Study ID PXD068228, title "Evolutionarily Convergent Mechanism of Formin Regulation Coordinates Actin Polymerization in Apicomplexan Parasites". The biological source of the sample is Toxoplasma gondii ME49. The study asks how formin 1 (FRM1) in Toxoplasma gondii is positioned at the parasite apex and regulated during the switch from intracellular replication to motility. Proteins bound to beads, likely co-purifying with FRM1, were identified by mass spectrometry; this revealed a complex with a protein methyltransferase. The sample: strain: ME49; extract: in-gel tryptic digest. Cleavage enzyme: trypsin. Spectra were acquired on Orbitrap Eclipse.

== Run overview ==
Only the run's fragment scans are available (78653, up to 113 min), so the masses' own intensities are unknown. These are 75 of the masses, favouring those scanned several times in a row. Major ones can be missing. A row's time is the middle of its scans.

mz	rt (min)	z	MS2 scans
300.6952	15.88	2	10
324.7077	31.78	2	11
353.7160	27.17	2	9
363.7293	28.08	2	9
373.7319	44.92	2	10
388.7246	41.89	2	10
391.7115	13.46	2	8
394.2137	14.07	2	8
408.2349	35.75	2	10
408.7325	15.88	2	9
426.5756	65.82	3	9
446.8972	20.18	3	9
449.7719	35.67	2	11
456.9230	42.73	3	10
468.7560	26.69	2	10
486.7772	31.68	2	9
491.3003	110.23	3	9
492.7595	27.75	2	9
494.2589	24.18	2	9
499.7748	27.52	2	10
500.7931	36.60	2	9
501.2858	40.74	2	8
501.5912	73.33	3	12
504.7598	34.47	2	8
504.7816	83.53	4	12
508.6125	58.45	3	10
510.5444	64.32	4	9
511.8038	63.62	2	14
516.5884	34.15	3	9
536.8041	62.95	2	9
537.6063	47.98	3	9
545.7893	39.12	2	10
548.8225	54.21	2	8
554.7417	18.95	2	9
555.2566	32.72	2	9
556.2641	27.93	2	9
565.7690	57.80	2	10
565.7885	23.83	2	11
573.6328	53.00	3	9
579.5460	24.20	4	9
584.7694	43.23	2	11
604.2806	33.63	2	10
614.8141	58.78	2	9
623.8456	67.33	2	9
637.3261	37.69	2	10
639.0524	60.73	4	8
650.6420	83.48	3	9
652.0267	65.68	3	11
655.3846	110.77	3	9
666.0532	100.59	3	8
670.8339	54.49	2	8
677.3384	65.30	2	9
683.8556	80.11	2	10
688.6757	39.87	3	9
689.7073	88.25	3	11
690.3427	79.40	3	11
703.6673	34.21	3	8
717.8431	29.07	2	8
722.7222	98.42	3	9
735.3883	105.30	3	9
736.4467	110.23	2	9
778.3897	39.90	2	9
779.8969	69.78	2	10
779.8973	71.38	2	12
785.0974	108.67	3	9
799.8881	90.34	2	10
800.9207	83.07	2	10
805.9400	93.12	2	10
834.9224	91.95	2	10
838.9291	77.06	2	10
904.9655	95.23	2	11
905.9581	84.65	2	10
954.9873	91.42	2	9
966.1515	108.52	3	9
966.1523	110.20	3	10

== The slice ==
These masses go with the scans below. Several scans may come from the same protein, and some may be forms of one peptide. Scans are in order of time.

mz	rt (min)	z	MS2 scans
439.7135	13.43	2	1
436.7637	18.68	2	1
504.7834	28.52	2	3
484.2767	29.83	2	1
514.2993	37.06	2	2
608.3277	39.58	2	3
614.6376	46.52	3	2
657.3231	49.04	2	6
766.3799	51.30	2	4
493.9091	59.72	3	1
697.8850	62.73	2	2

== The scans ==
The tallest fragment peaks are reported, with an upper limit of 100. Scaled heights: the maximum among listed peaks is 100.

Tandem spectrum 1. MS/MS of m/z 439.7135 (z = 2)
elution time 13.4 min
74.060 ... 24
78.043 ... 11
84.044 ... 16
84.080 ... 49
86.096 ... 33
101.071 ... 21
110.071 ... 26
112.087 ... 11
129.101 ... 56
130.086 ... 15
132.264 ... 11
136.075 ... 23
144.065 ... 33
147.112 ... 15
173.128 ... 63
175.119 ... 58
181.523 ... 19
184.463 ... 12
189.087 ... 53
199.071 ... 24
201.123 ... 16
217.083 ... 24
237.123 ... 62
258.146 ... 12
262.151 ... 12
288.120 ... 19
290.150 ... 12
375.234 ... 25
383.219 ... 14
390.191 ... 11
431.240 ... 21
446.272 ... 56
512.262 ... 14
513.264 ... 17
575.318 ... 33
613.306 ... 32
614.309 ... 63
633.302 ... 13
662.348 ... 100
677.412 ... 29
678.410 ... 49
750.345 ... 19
Fragment ions:
m/z 74.060: imm(T)
m/z 84.044: imm(E-H2O)
m/z 86.096: imm(L/I)
m/z 112.087: imm(R-NH3)
m/z 175.119: y1
m/z 189.087: a2
m/z 199.071: b2-H2O
m/z 217.083: b2
m/z 262.151: y2
m/z 288.120: int(SEA)
m/z 375.234: y3
m/z 446.272: y4
m/z 575.318: y5
m/z 662.348: y6
Best hit: DTSEALSR
Confidence: 0.99

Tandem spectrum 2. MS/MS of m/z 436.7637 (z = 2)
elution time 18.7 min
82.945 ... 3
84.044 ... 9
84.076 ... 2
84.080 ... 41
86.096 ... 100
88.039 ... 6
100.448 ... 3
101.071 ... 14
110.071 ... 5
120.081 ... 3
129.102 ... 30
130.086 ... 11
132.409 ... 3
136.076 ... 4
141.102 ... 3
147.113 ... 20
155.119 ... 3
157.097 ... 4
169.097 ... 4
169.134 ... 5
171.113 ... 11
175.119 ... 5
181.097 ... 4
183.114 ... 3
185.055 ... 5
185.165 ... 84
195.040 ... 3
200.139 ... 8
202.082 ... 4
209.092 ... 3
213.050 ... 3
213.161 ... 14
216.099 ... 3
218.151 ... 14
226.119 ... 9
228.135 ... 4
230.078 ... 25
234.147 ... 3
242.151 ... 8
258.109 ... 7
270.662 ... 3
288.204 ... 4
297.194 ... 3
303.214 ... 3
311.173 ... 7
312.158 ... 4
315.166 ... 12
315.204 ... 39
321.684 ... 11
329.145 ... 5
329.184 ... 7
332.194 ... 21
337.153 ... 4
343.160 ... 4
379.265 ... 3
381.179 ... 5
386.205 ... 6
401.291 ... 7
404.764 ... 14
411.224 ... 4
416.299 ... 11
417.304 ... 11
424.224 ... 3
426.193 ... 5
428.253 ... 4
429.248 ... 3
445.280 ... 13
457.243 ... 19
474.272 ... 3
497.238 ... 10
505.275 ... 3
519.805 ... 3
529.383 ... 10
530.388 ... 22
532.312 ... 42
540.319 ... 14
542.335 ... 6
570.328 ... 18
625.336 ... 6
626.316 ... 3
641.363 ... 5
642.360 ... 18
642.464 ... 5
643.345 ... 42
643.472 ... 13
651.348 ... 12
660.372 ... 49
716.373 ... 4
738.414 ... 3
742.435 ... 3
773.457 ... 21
Fragment ions:
m/z 84.044: imm(Q-NH3)
m/z 84.080: imm(K-NH3)
m/z 86.096: imm(L/I)
m/z 101.071: imm(Q)
m/z 129.102: y1-H2O
m/z 130.086: y1-NH3
m/z 147.113: y1
m/z 185.165: a2
m/z 213.161: b2
m/z 216.099: int(QS)
m/z 218.151: y2
m/z 228.135: int(LN)
m/z 242.151: int(LQ)
m/z 315.166: y3-NH3
m/z 321.684: y6-H2O 2+
m/z 332.194: y3
m/z 411.224: b4-NH3
m/z 428.253: b4
m/z 445.280: y4
m/z 532.312: y5
m/z 642.360: y6-H2O
m/z 643.345: y6-NH3
m/z 660.372: y6
m/z 773.457: y7
Best hit: VLQSLNAK
Confidence: 0.99
Probably mixed in: KAEGALPTPQPAK, 3+, precursor 436.58. Ions: b2 200.139, y3 315.204, b3 329.184, b4 386.205, b5 457.243, y5 540.319, b6 570.328, y6 641.363, y7 738.414

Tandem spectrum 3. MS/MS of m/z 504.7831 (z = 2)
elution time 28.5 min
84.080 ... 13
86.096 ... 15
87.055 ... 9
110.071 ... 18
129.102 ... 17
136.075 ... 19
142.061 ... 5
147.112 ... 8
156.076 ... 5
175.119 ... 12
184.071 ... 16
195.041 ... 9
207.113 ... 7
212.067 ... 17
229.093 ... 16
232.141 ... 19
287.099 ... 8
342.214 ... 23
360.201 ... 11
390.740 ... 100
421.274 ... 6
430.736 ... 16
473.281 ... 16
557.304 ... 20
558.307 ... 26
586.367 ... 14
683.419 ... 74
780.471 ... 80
Fragment ions:
m/z 86.096: imm(L/I)
m/z 87.055: a1
m/z 175.119: y1
m/z 212.067: b2-NH3
m/z 229.093: b2
m/z 342.214: y6 2+
m/z 360.201: y3
m/z 390.740: y7 2+
m/z 473.281: y4
m/z 586.367: y5
m/z 683.419: y6
m/z 780.471: y7
Best hit: NNPPLLGQR
Confidence: 0.99

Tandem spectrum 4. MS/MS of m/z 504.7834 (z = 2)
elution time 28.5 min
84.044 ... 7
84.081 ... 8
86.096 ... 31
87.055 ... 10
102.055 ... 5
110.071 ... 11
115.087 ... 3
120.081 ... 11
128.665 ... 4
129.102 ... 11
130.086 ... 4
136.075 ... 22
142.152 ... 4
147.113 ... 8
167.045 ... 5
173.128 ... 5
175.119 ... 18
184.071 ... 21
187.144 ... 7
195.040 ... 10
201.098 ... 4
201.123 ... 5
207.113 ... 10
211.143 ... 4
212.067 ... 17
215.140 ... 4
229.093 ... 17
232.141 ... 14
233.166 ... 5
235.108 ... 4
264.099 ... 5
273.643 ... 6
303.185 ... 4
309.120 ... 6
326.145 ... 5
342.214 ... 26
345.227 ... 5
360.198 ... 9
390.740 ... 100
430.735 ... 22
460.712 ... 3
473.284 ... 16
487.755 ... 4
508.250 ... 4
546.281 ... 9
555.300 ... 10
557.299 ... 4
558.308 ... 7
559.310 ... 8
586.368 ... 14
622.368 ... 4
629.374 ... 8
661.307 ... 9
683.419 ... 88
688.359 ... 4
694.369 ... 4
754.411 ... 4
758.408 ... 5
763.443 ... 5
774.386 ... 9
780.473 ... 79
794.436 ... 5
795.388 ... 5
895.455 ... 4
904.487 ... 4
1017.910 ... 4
Same precursor as scan 3 and at about the same time. Shared peaks include that scan's y1, y3, y4, y5, y6, y6 2+, y7 and y7 2+.
Fragment ions:
m/z 84.044: imm(Q-NH3)
m/z 86.096: imm(L/I)
m/z 87.055: a1
m/z 175.119: y1
m/z 201.098: a2
m/z 211.143: int(PL)
m/z 212.067: b2-NH3
m/z 229.093: b2
m/z 309.120: b3-NH3
m/z 326.145: b3
m/z 342.214: y6 2+
m/z 360.198: y3
m/z 390.740: y7 2+
m/z 473.284: y4
m/z 586.368: y5
m/z 683.419: y6
m/z 763.443: y7-NH3
m/z 780.473: y7
Best hit: NNPPLLGQR
Confidence: 0.99

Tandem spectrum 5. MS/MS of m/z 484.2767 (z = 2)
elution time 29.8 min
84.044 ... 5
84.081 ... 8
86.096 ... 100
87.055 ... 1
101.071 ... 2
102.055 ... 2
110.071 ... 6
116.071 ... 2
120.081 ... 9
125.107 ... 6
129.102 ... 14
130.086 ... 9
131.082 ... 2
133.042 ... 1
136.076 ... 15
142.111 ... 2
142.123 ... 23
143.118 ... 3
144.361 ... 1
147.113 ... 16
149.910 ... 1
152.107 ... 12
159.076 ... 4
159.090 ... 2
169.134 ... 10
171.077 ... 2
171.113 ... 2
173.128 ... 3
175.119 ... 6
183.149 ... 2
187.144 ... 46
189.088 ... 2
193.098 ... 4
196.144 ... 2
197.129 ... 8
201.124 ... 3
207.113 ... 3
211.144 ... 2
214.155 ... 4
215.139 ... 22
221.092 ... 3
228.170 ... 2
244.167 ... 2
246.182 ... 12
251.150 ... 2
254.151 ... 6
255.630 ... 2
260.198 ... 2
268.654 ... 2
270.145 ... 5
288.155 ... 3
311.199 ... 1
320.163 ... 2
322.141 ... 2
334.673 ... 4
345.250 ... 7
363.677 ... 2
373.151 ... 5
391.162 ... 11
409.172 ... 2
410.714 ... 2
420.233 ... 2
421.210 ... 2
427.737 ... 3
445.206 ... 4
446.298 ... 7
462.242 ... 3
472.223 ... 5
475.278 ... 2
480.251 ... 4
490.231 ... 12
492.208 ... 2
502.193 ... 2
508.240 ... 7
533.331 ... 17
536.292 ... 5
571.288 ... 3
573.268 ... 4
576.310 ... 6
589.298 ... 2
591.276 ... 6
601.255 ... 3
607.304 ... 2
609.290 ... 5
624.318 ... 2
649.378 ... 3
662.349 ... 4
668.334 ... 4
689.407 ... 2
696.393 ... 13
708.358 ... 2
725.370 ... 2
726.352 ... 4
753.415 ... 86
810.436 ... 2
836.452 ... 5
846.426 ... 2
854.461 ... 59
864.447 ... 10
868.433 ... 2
Fragment ions:
m/z 84.081: imm(K-NH3)
m/z 86.096: imm(L/I)
m/z 129.102: y1-H2O
m/z 130.086: y1-NH3
m/z 131.082: int(TG-CO)
m/z 136.076: imm(Y)
m/z 147.113: y1
m/z 159.076: int(TG)
m/z 171.077: int(ST-H2O)
m/z 173.128: int(TV-CO)
m/z 187.144: a2
m/z 189.088: int(ST)
m/z 193.098: int(GY-CO)
m/z 197.129: b2-H2O
m/z 201.124: int(TV)
m/z 215.139: b2
m/z 221.092: int(GY)
m/z 228.170: y2-H2O
m/z 244.167: a3
m/z 246.182: y2
m/z 254.151: b3-H2O
m/z 270.145: int(STV-H2O)
m/z 288.155: int(STV)
m/z 322.141: int(TGY)
m/z 345.250: y3
m/z 409.172: int(TGYS)
m/z 427.737: y8 2+
m/z 446.298: y4
m/z 533.331: y5
m/z 696.393: y6
m/z 753.415: y7
m/z 836.452: y8-H2O
m/z 854.461: y8
Best hit: LTGYSTVVK
Confidence: 0.99

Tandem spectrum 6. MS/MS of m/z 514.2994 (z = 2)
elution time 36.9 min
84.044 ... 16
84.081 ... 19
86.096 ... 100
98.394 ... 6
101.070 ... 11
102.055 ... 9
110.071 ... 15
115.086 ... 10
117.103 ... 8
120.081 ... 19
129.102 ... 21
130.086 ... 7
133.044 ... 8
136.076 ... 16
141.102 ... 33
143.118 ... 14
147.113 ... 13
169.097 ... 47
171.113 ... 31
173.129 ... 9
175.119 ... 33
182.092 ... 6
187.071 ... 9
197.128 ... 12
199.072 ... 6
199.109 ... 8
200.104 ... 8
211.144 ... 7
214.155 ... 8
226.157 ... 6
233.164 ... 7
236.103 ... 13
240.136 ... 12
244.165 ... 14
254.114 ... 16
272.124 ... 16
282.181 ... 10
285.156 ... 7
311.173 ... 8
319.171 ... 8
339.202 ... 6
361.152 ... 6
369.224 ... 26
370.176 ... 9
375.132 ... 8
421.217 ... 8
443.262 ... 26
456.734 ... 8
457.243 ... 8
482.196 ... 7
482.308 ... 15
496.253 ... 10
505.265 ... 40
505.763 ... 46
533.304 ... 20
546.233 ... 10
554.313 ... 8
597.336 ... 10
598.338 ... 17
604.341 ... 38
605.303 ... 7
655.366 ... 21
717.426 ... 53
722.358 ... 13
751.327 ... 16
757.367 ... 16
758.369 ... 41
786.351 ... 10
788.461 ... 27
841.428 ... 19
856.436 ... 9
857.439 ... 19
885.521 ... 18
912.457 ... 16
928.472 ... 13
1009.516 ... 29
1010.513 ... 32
Fragment ions:
m/z 86.096: imm(L/I)
m/z 115.086: a2
m/z 175.119: y1
m/z 240.136: b3
m/z 282.181: int(PAI)
m/z 311.173: b4
m/z 319.171: y3
m/z 443.262: y9 2+
m/z 533.304: y5
m/z 604.341: y6
m/z 717.426: y7
m/z 788.461: y8
m/z 885.521: y9
Best hit: AAPAIATIGSR
Confidence: 0.99
Probably mixed in: C[Carbamidomethyl]TVQGLPSSLPAGETGHGKR, 4+, precursor 513.76. Ions: b3 361.152, b5 546.233, y5 554.313, y6 655.366, y8 841.428, y10 1009.516

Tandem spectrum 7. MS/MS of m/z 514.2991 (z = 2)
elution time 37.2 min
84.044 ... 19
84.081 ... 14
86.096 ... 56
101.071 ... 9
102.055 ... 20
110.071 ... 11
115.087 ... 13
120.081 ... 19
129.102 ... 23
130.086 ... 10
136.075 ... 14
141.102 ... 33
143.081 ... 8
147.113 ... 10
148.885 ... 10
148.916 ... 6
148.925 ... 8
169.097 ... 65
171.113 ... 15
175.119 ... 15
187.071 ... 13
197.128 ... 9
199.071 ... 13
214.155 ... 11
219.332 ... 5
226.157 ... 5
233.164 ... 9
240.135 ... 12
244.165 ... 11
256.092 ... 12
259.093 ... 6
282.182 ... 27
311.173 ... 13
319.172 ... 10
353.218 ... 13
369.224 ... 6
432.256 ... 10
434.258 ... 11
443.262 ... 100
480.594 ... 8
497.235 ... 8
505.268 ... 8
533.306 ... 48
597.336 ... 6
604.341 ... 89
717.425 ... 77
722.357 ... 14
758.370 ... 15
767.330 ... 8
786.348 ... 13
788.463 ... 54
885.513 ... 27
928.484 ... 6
Same precursor as scan 6 and at about the same time. Shared peaks include that scan's y1, y3, y5, y6, y7, y8, y9 and y9 2+.
Fragment ions:
m/z 86.096: imm(L/I)
m/z 115.087: a2
m/z 141.102: int(AP-CO)
m/z 143.081: b2
m/z 169.097: int(AP)
m/z 171.113: int(IG)
m/z 175.119: y1
m/z 240.135: b3
m/z 282.182: int(PAI)
m/z 311.173: b4
m/z 319.172: y3
m/z 353.218: int(APAI)
m/z 432.256: y4
m/z 434.258: y9-H2O 2+
m/z 443.262: y9 2+
m/z 533.306: y5
m/z 604.341: y6
m/z 717.425: y7
m/z 788.463: y8
m/z 885.513: y9
Best hit: AAPAIATIGSR
Confidence: 0.99

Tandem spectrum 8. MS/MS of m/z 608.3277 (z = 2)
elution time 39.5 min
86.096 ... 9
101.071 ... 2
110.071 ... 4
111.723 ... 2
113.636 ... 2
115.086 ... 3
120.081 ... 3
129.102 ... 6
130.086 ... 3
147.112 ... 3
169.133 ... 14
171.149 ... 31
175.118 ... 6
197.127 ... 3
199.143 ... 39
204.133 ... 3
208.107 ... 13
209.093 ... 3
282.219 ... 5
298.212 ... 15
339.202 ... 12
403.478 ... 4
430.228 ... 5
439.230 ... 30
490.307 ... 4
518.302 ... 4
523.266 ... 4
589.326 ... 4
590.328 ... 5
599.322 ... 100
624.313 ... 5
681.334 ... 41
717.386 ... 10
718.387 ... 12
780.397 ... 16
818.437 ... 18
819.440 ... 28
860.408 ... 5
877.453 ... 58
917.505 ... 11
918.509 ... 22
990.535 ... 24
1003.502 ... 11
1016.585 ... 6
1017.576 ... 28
Fragment ions:
m/z 86.096: imm(L/I)
m/z 101.071: a1
m/z 169.133: int(PV-CO)
m/z 175.118: y1
m/z 197.127: int(PV)
m/z 208.107: b2-H2O
m/z 209.093: b2-NH3
m/z 339.202: b3
m/z 430.228: y8-H2O 2+
m/z 439.230: y8 2+
m/z 518.302: b5-NH3
m/z 523.266: y4
m/z 599.322: precursor-H2O 2+
m/z 624.313: y5
m/z 681.334: y6
m/z 780.397: y7
m/z 877.453: y8
m/z 990.535: y9
Best hit: QPLPVGTQYGR
Confidence: 0.99

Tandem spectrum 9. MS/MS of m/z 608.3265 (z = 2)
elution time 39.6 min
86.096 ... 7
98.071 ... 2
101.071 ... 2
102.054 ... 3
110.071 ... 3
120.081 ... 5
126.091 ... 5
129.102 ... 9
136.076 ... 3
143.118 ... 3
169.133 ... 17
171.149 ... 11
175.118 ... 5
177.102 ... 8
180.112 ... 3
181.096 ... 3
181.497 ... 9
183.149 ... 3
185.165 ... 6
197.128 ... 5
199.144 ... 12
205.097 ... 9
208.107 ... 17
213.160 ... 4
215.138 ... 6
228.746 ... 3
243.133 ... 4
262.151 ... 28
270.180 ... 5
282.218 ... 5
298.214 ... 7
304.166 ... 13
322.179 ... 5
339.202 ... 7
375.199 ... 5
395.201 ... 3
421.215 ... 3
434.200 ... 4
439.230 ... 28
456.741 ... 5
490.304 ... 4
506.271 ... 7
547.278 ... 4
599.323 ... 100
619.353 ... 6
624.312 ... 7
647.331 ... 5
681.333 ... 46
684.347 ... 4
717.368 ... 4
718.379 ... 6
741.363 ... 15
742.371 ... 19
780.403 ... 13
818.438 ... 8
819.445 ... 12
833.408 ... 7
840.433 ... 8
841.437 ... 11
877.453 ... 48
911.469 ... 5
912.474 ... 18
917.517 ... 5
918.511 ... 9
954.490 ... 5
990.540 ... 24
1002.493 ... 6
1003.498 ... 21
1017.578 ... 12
Same precursor as scan 8 and at about the same time. Recurring here: scan 8's b3, y1, y5, y6, y7, y8, y8 2+ and y9.
Fragment ions:
m/z 86.096: imm(L/I)
m/z 101.071: a1
m/z 136.076: imm(Y)
m/z 169.133: int(PV-CO)
m/z 175.118: y1
m/z 197.128: int(PV)
m/z 208.107: b2-H2O
m/z 322.179: b3-NH3
m/z 339.202: b3
m/z 395.201: y3
m/z 439.230: y8 2+
m/z 599.323: precursor-H2O 2+
m/z 624.312: y5
m/z 681.333: y6
m/z 780.403: y7
m/z 877.453: y8
m/z 990.540: y9
Best hit: QPLPVGTQYGR
Confidence: 0.99
Probably mixed in: GFVAVGHLGDSR, 2+, precursor 607.82. Ions: b2 205.097, y2 262.151, b3 304.166, y4 434.200, y6 684.347, y7 741.363, y8 840.433, y9 911.469

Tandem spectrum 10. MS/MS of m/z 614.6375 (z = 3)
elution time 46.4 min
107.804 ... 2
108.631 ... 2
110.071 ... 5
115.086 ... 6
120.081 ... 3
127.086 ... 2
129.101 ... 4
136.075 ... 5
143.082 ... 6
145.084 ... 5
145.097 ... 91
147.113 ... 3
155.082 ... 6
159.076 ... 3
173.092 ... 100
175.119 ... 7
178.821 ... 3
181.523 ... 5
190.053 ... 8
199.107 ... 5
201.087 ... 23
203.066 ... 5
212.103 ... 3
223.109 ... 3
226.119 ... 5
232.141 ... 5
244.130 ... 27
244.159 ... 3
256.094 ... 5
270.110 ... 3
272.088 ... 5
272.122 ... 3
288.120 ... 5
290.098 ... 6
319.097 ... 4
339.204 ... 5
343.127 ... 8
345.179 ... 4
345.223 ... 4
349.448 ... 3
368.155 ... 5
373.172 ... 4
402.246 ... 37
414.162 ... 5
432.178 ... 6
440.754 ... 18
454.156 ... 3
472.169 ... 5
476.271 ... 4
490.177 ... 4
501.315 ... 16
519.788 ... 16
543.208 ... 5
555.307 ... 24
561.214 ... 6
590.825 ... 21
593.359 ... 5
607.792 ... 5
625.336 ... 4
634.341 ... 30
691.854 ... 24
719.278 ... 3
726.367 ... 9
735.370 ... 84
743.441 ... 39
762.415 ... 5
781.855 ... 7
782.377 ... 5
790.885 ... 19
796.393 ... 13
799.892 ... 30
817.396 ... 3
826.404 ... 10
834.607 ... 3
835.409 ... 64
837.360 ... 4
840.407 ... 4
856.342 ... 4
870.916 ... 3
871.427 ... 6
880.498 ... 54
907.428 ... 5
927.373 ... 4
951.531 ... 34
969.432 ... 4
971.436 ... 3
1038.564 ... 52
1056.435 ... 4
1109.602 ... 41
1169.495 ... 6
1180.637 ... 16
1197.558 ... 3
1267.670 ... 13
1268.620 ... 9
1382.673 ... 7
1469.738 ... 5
Fragment ions:
m/z 110.071: imm(H)
m/z 115.086: int(AA-CO)
m/z 143.082: int(AA)
m/z 145.097: a2
m/z 155.082: b2-H2O
m/z 159.076: int(SA)
m/z 173.092: b2
m/z 175.119: y1
m/z 201.087: int(AE)
m/z 203.066: int(SD)
m/z 226.119: b3-H2O
m/z 232.141: y2
m/z 244.130: b3
m/z 270.110: int(AES-H2O)
m/z 272.088: int(SDS-H2O)
m/z 272.122: int(AAE)
m/z 288.120: int(AES)
m/z 290.098: int(SDS)
m/z 345.179: a4
m/z 345.223: y3
m/z 373.172: b4
m/z 402.246: y4
m/z 440.754: y8 2+
m/z 476.271: y9 2+
m/z 501.315: y5
m/z 519.788: y10 2+
m/z 555.307: y11 2+
m/z 590.825: y12 2+
m/z 625.336: y13-H2O 2+
m/z 634.341: y13 2+
m/z 691.854: y14 2+
m/z 726.367: y15-H2O 2+
m/z 735.370: y15 2+
m/z 743.441: y7
m/z 790.885: y16-H2O 2+
m/z 799.892: y16 2+
m/z 826.404: y17-H2O 2+
m/z 835.409: y17 2+
m/z 880.498: y8
m/z 951.531: y9
m/z 1038.564: y10
m/z 1109.602: y11
m/z 1180.637: y12
m/z 1267.670: y13
m/z 1469.738: y15
Best hit: TAAESDSAASAHELVGLGR
Confidence: 0.99

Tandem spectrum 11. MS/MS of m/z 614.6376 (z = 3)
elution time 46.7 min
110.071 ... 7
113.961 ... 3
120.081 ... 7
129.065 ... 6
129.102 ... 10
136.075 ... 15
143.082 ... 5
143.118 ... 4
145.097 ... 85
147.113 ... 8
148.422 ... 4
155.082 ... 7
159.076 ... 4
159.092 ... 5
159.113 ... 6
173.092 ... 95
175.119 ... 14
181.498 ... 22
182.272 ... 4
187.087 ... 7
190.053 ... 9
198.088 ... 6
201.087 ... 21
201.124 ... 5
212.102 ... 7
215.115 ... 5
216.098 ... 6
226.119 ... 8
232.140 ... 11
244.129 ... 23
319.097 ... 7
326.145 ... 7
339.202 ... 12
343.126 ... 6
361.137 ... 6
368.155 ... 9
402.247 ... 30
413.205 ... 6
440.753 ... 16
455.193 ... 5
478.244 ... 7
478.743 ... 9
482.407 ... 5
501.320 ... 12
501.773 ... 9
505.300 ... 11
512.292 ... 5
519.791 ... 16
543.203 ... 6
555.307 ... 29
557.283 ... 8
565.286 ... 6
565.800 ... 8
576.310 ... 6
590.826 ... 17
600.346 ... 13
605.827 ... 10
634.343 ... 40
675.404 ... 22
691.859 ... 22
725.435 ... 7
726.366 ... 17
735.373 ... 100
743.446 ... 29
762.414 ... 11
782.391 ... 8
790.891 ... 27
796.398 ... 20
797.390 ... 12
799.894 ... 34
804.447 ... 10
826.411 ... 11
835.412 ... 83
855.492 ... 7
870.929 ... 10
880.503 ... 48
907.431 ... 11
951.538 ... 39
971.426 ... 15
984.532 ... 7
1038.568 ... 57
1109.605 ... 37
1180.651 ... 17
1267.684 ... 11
The same precursor as scan 10 and at about the same time. The peaks in common include scan 10's y12, y12 2+, y13, y13 2+, y14 2+, y15 2+, y16 2+ and y17 2+.
Fragment ions:
m/z 110.071: imm(H)
m/z 143.082: int(AA)
m/z 145.097: a2
m/z 155.082: b2-H2O
m/z 159.076: int(SA)
m/z 173.092: b2
m/z 175.119: y1
m/z 201.087: int(AE)
m/z 215.115: y2-NH3
m/z 226.119: b3-H2O
m/z 232.140: y2
m/z 244.129: b3
m/z 361.137: int(SDSA)
m/z 402.247: y4
m/z 440.753: y8 2+
m/z 501.320: y5
m/z 519.791: y10 2+
m/z 555.307: y11 2+
m/z 590.826: y12 2+
m/z 634.343: y13 2+
m/z 691.859: y14 2+
m/z 725.435: y7-H2O
m/z 726.366: y15-H2O 2+
m/z 735.373: y15 2+
m/z 743.446: y7
m/z 790.891: y16-H2O 2+
m/z 799.894: y16 2+
m/z 826.411: y17-H2O 2+
m/z 835.412: y17 2+
m/z 870.929: y18 2+
m/z 880.503: y8
m/z 951.538: y9
m/z 1038.568: y10
m/z 1109.605: y11
m/z 1180.651: y12
m/z 1267.684: y13
Best hit: TAAESDSAASAHELVGLGR
Confidence: 0.99

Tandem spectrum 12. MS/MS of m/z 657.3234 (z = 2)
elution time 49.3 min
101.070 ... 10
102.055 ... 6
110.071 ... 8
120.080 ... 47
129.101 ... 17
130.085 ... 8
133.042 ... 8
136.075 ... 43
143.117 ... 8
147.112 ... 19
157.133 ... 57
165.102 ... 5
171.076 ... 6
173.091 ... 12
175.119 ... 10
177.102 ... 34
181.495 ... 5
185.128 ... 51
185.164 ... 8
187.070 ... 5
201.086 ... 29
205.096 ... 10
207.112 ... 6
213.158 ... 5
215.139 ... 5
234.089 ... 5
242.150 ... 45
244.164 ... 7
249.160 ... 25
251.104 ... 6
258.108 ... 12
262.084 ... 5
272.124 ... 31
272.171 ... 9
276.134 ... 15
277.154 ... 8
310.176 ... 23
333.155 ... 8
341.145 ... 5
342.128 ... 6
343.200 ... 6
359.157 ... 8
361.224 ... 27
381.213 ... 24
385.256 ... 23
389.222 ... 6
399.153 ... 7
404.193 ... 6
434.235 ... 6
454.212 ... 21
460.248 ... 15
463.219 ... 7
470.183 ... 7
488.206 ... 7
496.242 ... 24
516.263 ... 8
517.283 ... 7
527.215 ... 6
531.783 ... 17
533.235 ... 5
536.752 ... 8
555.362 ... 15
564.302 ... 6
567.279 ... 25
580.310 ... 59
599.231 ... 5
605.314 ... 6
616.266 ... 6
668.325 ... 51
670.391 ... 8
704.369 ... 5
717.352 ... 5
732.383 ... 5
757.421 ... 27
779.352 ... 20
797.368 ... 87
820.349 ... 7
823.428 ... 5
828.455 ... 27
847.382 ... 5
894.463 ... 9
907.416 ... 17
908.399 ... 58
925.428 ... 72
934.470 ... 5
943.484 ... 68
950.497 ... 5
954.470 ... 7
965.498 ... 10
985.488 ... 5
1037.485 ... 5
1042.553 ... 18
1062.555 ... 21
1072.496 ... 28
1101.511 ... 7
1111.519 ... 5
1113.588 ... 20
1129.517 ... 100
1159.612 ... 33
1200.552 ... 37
Fragment ions:
m/z 101.070: imm(Q)
m/z 102.055: imm(E)
m/z 120.080: imm(F)
m/z 129.101: y1-H2O
m/z 130.085: y1-NH3
m/z 136.075: imm(Y)
m/z 147.112: y1
m/z 157.133: a2
m/z 173.091: int(TA)
m/z 177.102: int(GF-CO)
m/z 185.128: b2
m/z 187.070: int(AD)
m/z 205.096: int(GF)
m/z 242.150: b3
m/z 258.108: int(QE)
m/z 276.134: int(FQ)
m/z 310.176: y2
m/z 333.155: int(GFQ)
m/z 341.145: int(QET-H2O)
m/z 359.157: int(QET)
m/z 361.224: a4
m/z 381.213: y3
m/z 389.222: b4
m/z 404.193: int(AGFQ)
m/z 454.212: y8-H2O 2+
m/z 463.219: y8 2+
m/z 496.242: y4
m/z 517.283: b5
m/z 536.752: y9 2+
m/z 567.279: y5
m/z 668.325: y6
m/z 779.352: y7-H2O
m/z 797.368: y7
m/z 907.416: y8-H2O
m/z 908.399: y8-NH3
m/z 925.428: y8
m/z 1072.496: y9
m/z 1129.517: y10
m/z 1200.552: y11
Best hit: LAGFQETADAYK
Confidence: 0.99

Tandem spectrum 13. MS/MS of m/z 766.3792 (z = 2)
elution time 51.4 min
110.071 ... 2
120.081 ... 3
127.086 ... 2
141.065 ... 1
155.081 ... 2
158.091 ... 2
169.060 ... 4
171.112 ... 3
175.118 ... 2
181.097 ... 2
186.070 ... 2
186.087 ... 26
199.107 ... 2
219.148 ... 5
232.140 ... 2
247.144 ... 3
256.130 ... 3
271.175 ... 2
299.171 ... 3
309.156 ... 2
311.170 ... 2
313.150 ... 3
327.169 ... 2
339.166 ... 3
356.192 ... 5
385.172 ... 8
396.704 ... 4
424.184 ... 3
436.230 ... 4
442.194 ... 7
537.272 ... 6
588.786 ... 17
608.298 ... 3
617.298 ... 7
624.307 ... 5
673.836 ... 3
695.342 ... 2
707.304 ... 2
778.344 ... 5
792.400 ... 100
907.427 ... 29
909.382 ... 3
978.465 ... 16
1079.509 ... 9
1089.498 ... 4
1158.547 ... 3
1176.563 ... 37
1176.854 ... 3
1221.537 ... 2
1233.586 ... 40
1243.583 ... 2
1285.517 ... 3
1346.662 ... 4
Fragment ions:
m/z 120.081: imm(F)
m/z 127.086: int(GP-CO)
m/z 155.081: int(GP)
m/z 158.091: a2
m/z 169.060: b2-NH3
m/z 171.112: int(IG)
m/z 175.118: y1
m/z 181.097: int(PT-H2O)
m/z 186.087: b2
m/z 199.107: int(PT)
m/z 232.140: y2
m/z 256.130: int(GPT)
m/z 271.175: a3
m/z 299.171: b3
m/z 339.166: b4-NH3
m/z 356.192: b4
m/z 385.172: int(PTAD)
m/z 396.704: y8 2+
m/z 436.230: y4
m/z 537.272: y5
m/z 588.786: y12 2+
m/z 608.298: b7-NH3
m/z 617.298: y13 2+
m/z 624.307: y6
m/z 673.836: y14 2+
m/z 695.342: y7
m/z 792.400: y8
m/z 907.427: y9
m/z 978.465: y10
m/z 1079.509: y11
m/z 1158.547: y12-H2O
m/z 1176.563: y12
m/z 1233.586: y13
m/z 1346.662: y14
Best hit: ANIGPTADPASTGFGR
Confidence: 0.99
Probably mixed in: FVASAM[Oxidation]MAGC[Carbamidomethyl]DDLK, 2+, precursor 766.33. Ions: b2 247.144, y6 707.304, y7 778.344, y8 909.382, y12 1285.517

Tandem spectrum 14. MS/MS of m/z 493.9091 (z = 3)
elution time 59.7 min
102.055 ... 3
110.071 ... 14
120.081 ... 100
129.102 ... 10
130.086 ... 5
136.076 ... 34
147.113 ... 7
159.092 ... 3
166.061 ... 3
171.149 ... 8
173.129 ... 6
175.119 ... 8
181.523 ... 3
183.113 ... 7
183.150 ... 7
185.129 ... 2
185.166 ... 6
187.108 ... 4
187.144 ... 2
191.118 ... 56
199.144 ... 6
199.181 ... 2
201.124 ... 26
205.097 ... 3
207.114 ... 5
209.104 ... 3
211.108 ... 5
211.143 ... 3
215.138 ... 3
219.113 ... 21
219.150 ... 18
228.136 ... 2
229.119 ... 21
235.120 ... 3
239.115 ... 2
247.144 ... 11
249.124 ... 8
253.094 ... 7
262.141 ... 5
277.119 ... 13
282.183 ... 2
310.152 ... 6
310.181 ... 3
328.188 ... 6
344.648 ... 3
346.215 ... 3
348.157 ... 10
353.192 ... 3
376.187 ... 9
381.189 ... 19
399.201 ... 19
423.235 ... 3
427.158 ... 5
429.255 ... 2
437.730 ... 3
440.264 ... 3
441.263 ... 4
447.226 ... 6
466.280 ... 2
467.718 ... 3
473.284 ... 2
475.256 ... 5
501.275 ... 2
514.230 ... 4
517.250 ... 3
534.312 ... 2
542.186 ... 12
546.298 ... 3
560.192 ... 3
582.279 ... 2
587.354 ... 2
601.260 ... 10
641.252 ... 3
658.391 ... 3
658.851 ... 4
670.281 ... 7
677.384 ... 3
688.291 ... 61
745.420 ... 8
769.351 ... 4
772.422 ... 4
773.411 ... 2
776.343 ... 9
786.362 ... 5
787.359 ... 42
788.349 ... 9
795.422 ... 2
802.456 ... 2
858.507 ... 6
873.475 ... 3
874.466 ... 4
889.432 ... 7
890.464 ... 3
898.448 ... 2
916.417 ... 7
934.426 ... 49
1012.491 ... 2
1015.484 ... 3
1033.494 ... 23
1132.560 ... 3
Fragment ions:
m/z 102.055: imm(E)
m/z 110.071: imm(H)
m/z 120.081: imm(F)
m/z 129.102: y1-H2O
m/z 130.086: y1-NH3
m/z 147.113: y1
m/z 171.149: int(VV-CO)
m/z 187.108: int(VS)
m/z 191.118: a2
m/z 199.144: int(VV)
m/z 201.124: int(EV-CO)
m/z 211.108: int(EV-H2O)
m/z 219.113: b2
m/z 219.150: int(VF-CO)
m/z 229.119: int(EV)
m/z 247.144: int(VF)
m/z 249.124: int(FE-CO)
m/z 253.094: int(DH)
m/z 262.141: y2
m/z 277.119: int(FE)
m/z 328.188: int(EVV)
m/z 344.648: y6 2+
m/z 346.215: int(VVF)
m/z 348.157: b3
m/z 376.187: int(FEV)
m/z 381.189: y3-H2O
m/z 399.201: y3
m/z 427.158: int(SSDH)
m/z 447.226: b4
m/z 467.718: y8 2+
m/z 475.256: int(FEVV)
m/z 514.230: y4
m/z 517.250: y9 2+
m/z 546.298: b5
m/z 601.260: y5
m/z 670.281: y6-H2O
m/z 688.291: y6
m/z 769.351: y7-H2O
m/z 787.359: y7
m/z 916.417: y8-H2O
m/z 934.426: y8
m/z 1015.484: y9-H2O
m/z 1033.494: y9
m/z 1132.560: y10
Best hit: AFEVVFVSSDHDK
Confidence: 0.99

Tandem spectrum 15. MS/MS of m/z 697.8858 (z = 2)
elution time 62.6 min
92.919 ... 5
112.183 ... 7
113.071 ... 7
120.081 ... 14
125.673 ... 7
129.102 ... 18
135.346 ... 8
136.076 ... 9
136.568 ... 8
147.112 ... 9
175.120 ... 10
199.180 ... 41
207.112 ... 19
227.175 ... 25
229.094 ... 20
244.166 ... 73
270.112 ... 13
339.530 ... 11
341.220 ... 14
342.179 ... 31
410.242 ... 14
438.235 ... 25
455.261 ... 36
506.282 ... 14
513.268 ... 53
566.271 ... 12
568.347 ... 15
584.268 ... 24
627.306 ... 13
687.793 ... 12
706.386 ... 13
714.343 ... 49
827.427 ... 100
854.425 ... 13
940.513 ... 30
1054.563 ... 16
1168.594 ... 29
Fragment ions:
m/z 129.102: y1-H2O
m/z 147.112: y1
m/z 199.180: a2
m/z 227.175: b2
m/z 229.094: int(NN)
m/z 244.166: y2
m/z 341.220: b3
m/z 342.179: int(LNN)
m/z 438.235: b4-NH3
m/z 455.261: b4
m/z 513.268: y5
m/z 568.347: b5
m/z 627.306: y6
m/z 714.343: y7
m/z 827.427: y8
m/z 940.513: y9
m/z 1054.563: y10
m/z 1168.594: y11
Best hit: ILNNILSNPGDPK
Confidence: 0.99

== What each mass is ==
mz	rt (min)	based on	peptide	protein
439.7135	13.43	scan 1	DTSEALSR	Uncharacterized protein (S8GD01)
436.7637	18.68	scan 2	VLQSLNAK	Uncharacterized protein (S8GD01)
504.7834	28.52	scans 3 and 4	NNPPLLGQR	Uncharacterized protein (S8GD01)
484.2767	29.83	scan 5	LTGYSTVVK	protein-disulfide reductase (S8GEZ4)
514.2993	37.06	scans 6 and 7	AAPAIATIGSR	Uncharacterized protein (S8GD01)
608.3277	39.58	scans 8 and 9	QPLPVGTQYGR	Uncharacterized protein (S8GD01)
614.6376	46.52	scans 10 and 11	TAAESDSAASAHELVGLGR	Uncharacterized protein (S8GD01)
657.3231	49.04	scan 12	LAGFQETADAYK	protein-disulfide reductase (S8GEZ4)
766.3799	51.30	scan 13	ANIGPTADPASTGFGR	Uncharacterized protein (S8GD01)
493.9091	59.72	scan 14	AFEVVFVSSDHDK	protein-disulfide reductase (S8GEZ4)
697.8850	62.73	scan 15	ILNNILSNPGDPK	protein-disulfide reductase (S8GEZ4)

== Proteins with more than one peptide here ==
- Scans 1, 2, 3, 4, 6, 7, 8, 9, 10, 11 and 13: 7 peptides of Uncharacterized protein (TGME49_262935, S8GD01). These scans cover residues 183-193, 366-384, 442-449, 468-475, 531-546, 559-569 and 573-581 of its 681 residues.
- Scans 5, 12, 14 and 15: 4 peptides of protein-disulfide reductase (TGME49_225060, S8GEZ4). These scans cover residues 224-236, 333-354 and 380-391 of its 416 residues.